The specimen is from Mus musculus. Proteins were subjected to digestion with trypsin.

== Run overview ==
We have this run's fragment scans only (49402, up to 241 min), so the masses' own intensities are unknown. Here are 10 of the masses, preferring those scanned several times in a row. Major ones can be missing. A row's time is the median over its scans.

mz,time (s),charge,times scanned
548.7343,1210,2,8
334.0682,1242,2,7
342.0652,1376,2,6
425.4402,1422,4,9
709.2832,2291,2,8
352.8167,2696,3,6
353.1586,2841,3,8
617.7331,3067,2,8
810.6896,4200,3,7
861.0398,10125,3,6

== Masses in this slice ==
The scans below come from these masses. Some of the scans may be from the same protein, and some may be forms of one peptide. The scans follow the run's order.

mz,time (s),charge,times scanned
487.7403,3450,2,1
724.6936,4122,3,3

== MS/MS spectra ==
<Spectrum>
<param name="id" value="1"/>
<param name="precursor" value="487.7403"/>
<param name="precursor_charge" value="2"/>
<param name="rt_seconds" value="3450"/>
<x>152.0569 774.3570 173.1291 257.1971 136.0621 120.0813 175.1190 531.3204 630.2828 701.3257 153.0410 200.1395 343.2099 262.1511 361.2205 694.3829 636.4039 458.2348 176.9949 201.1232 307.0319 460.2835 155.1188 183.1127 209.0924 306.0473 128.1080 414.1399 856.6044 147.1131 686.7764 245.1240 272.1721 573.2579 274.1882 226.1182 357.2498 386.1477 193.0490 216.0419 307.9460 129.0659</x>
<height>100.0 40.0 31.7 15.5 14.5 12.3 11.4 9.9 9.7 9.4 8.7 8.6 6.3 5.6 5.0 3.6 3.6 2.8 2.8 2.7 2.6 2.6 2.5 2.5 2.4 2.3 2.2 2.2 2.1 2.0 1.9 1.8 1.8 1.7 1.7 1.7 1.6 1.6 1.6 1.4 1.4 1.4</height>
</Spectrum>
Proposed sequence: TVY(+79.97)AVVSR
P(correct): 98%
Lower-ranked matches: -
Matched peaks:
a2	173.1291
y1	175.1190
b2-H2O	183.1127
b2	201.1232
imm(Y(ph))	216.0419
y2-NH3	245.1240
y2	262.1511
y3-H2O	343.2099
y3	361.2205
internal VY(+79.97)A	414.1399
y4	460.2835
y5	531.3204
y6	774.3570

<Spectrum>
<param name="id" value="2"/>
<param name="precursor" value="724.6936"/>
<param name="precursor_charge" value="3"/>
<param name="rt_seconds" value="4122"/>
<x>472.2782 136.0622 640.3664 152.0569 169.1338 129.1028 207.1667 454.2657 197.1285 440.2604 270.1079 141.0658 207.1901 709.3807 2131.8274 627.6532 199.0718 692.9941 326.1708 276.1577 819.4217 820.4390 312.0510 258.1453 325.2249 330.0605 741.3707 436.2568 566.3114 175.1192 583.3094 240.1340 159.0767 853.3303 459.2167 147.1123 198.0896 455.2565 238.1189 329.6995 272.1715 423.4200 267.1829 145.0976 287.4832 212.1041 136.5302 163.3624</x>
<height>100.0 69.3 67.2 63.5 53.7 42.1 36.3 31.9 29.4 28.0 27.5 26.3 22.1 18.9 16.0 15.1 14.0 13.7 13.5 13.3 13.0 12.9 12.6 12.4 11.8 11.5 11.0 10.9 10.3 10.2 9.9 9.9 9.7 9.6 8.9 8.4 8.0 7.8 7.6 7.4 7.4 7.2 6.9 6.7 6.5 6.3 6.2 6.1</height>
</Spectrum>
Proposed sequence: ASEPVKEPVQTAQS(+79.97)PAPVEK
P(correct): 85%
Lower-ranked matches: -
Matched peaks:
y1-H2O	129.1028
b2-H2O	141.0658
y1	147.1123
b2	159.0767
y2-H2O	258.1453
b3-H2O	270.1079
y2	276.1577
internal PVK	325.2249
internal EPV	326.1708
y4-H2O	454.2657
y4-NH3	455.2565
y8-H2O(2+)	459.2167
y4	472.2782
y6	640.3664
y7-H3PO4	709.3807
b7	741.3707

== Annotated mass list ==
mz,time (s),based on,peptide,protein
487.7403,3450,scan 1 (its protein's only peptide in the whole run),TVY(+79.97)AVVSR,Cd84 (rests on one peptide)
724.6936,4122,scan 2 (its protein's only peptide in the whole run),ASEPVKEPVQTAQS(+79.97)PAPVEK,Scaf8 (rests on one peptide)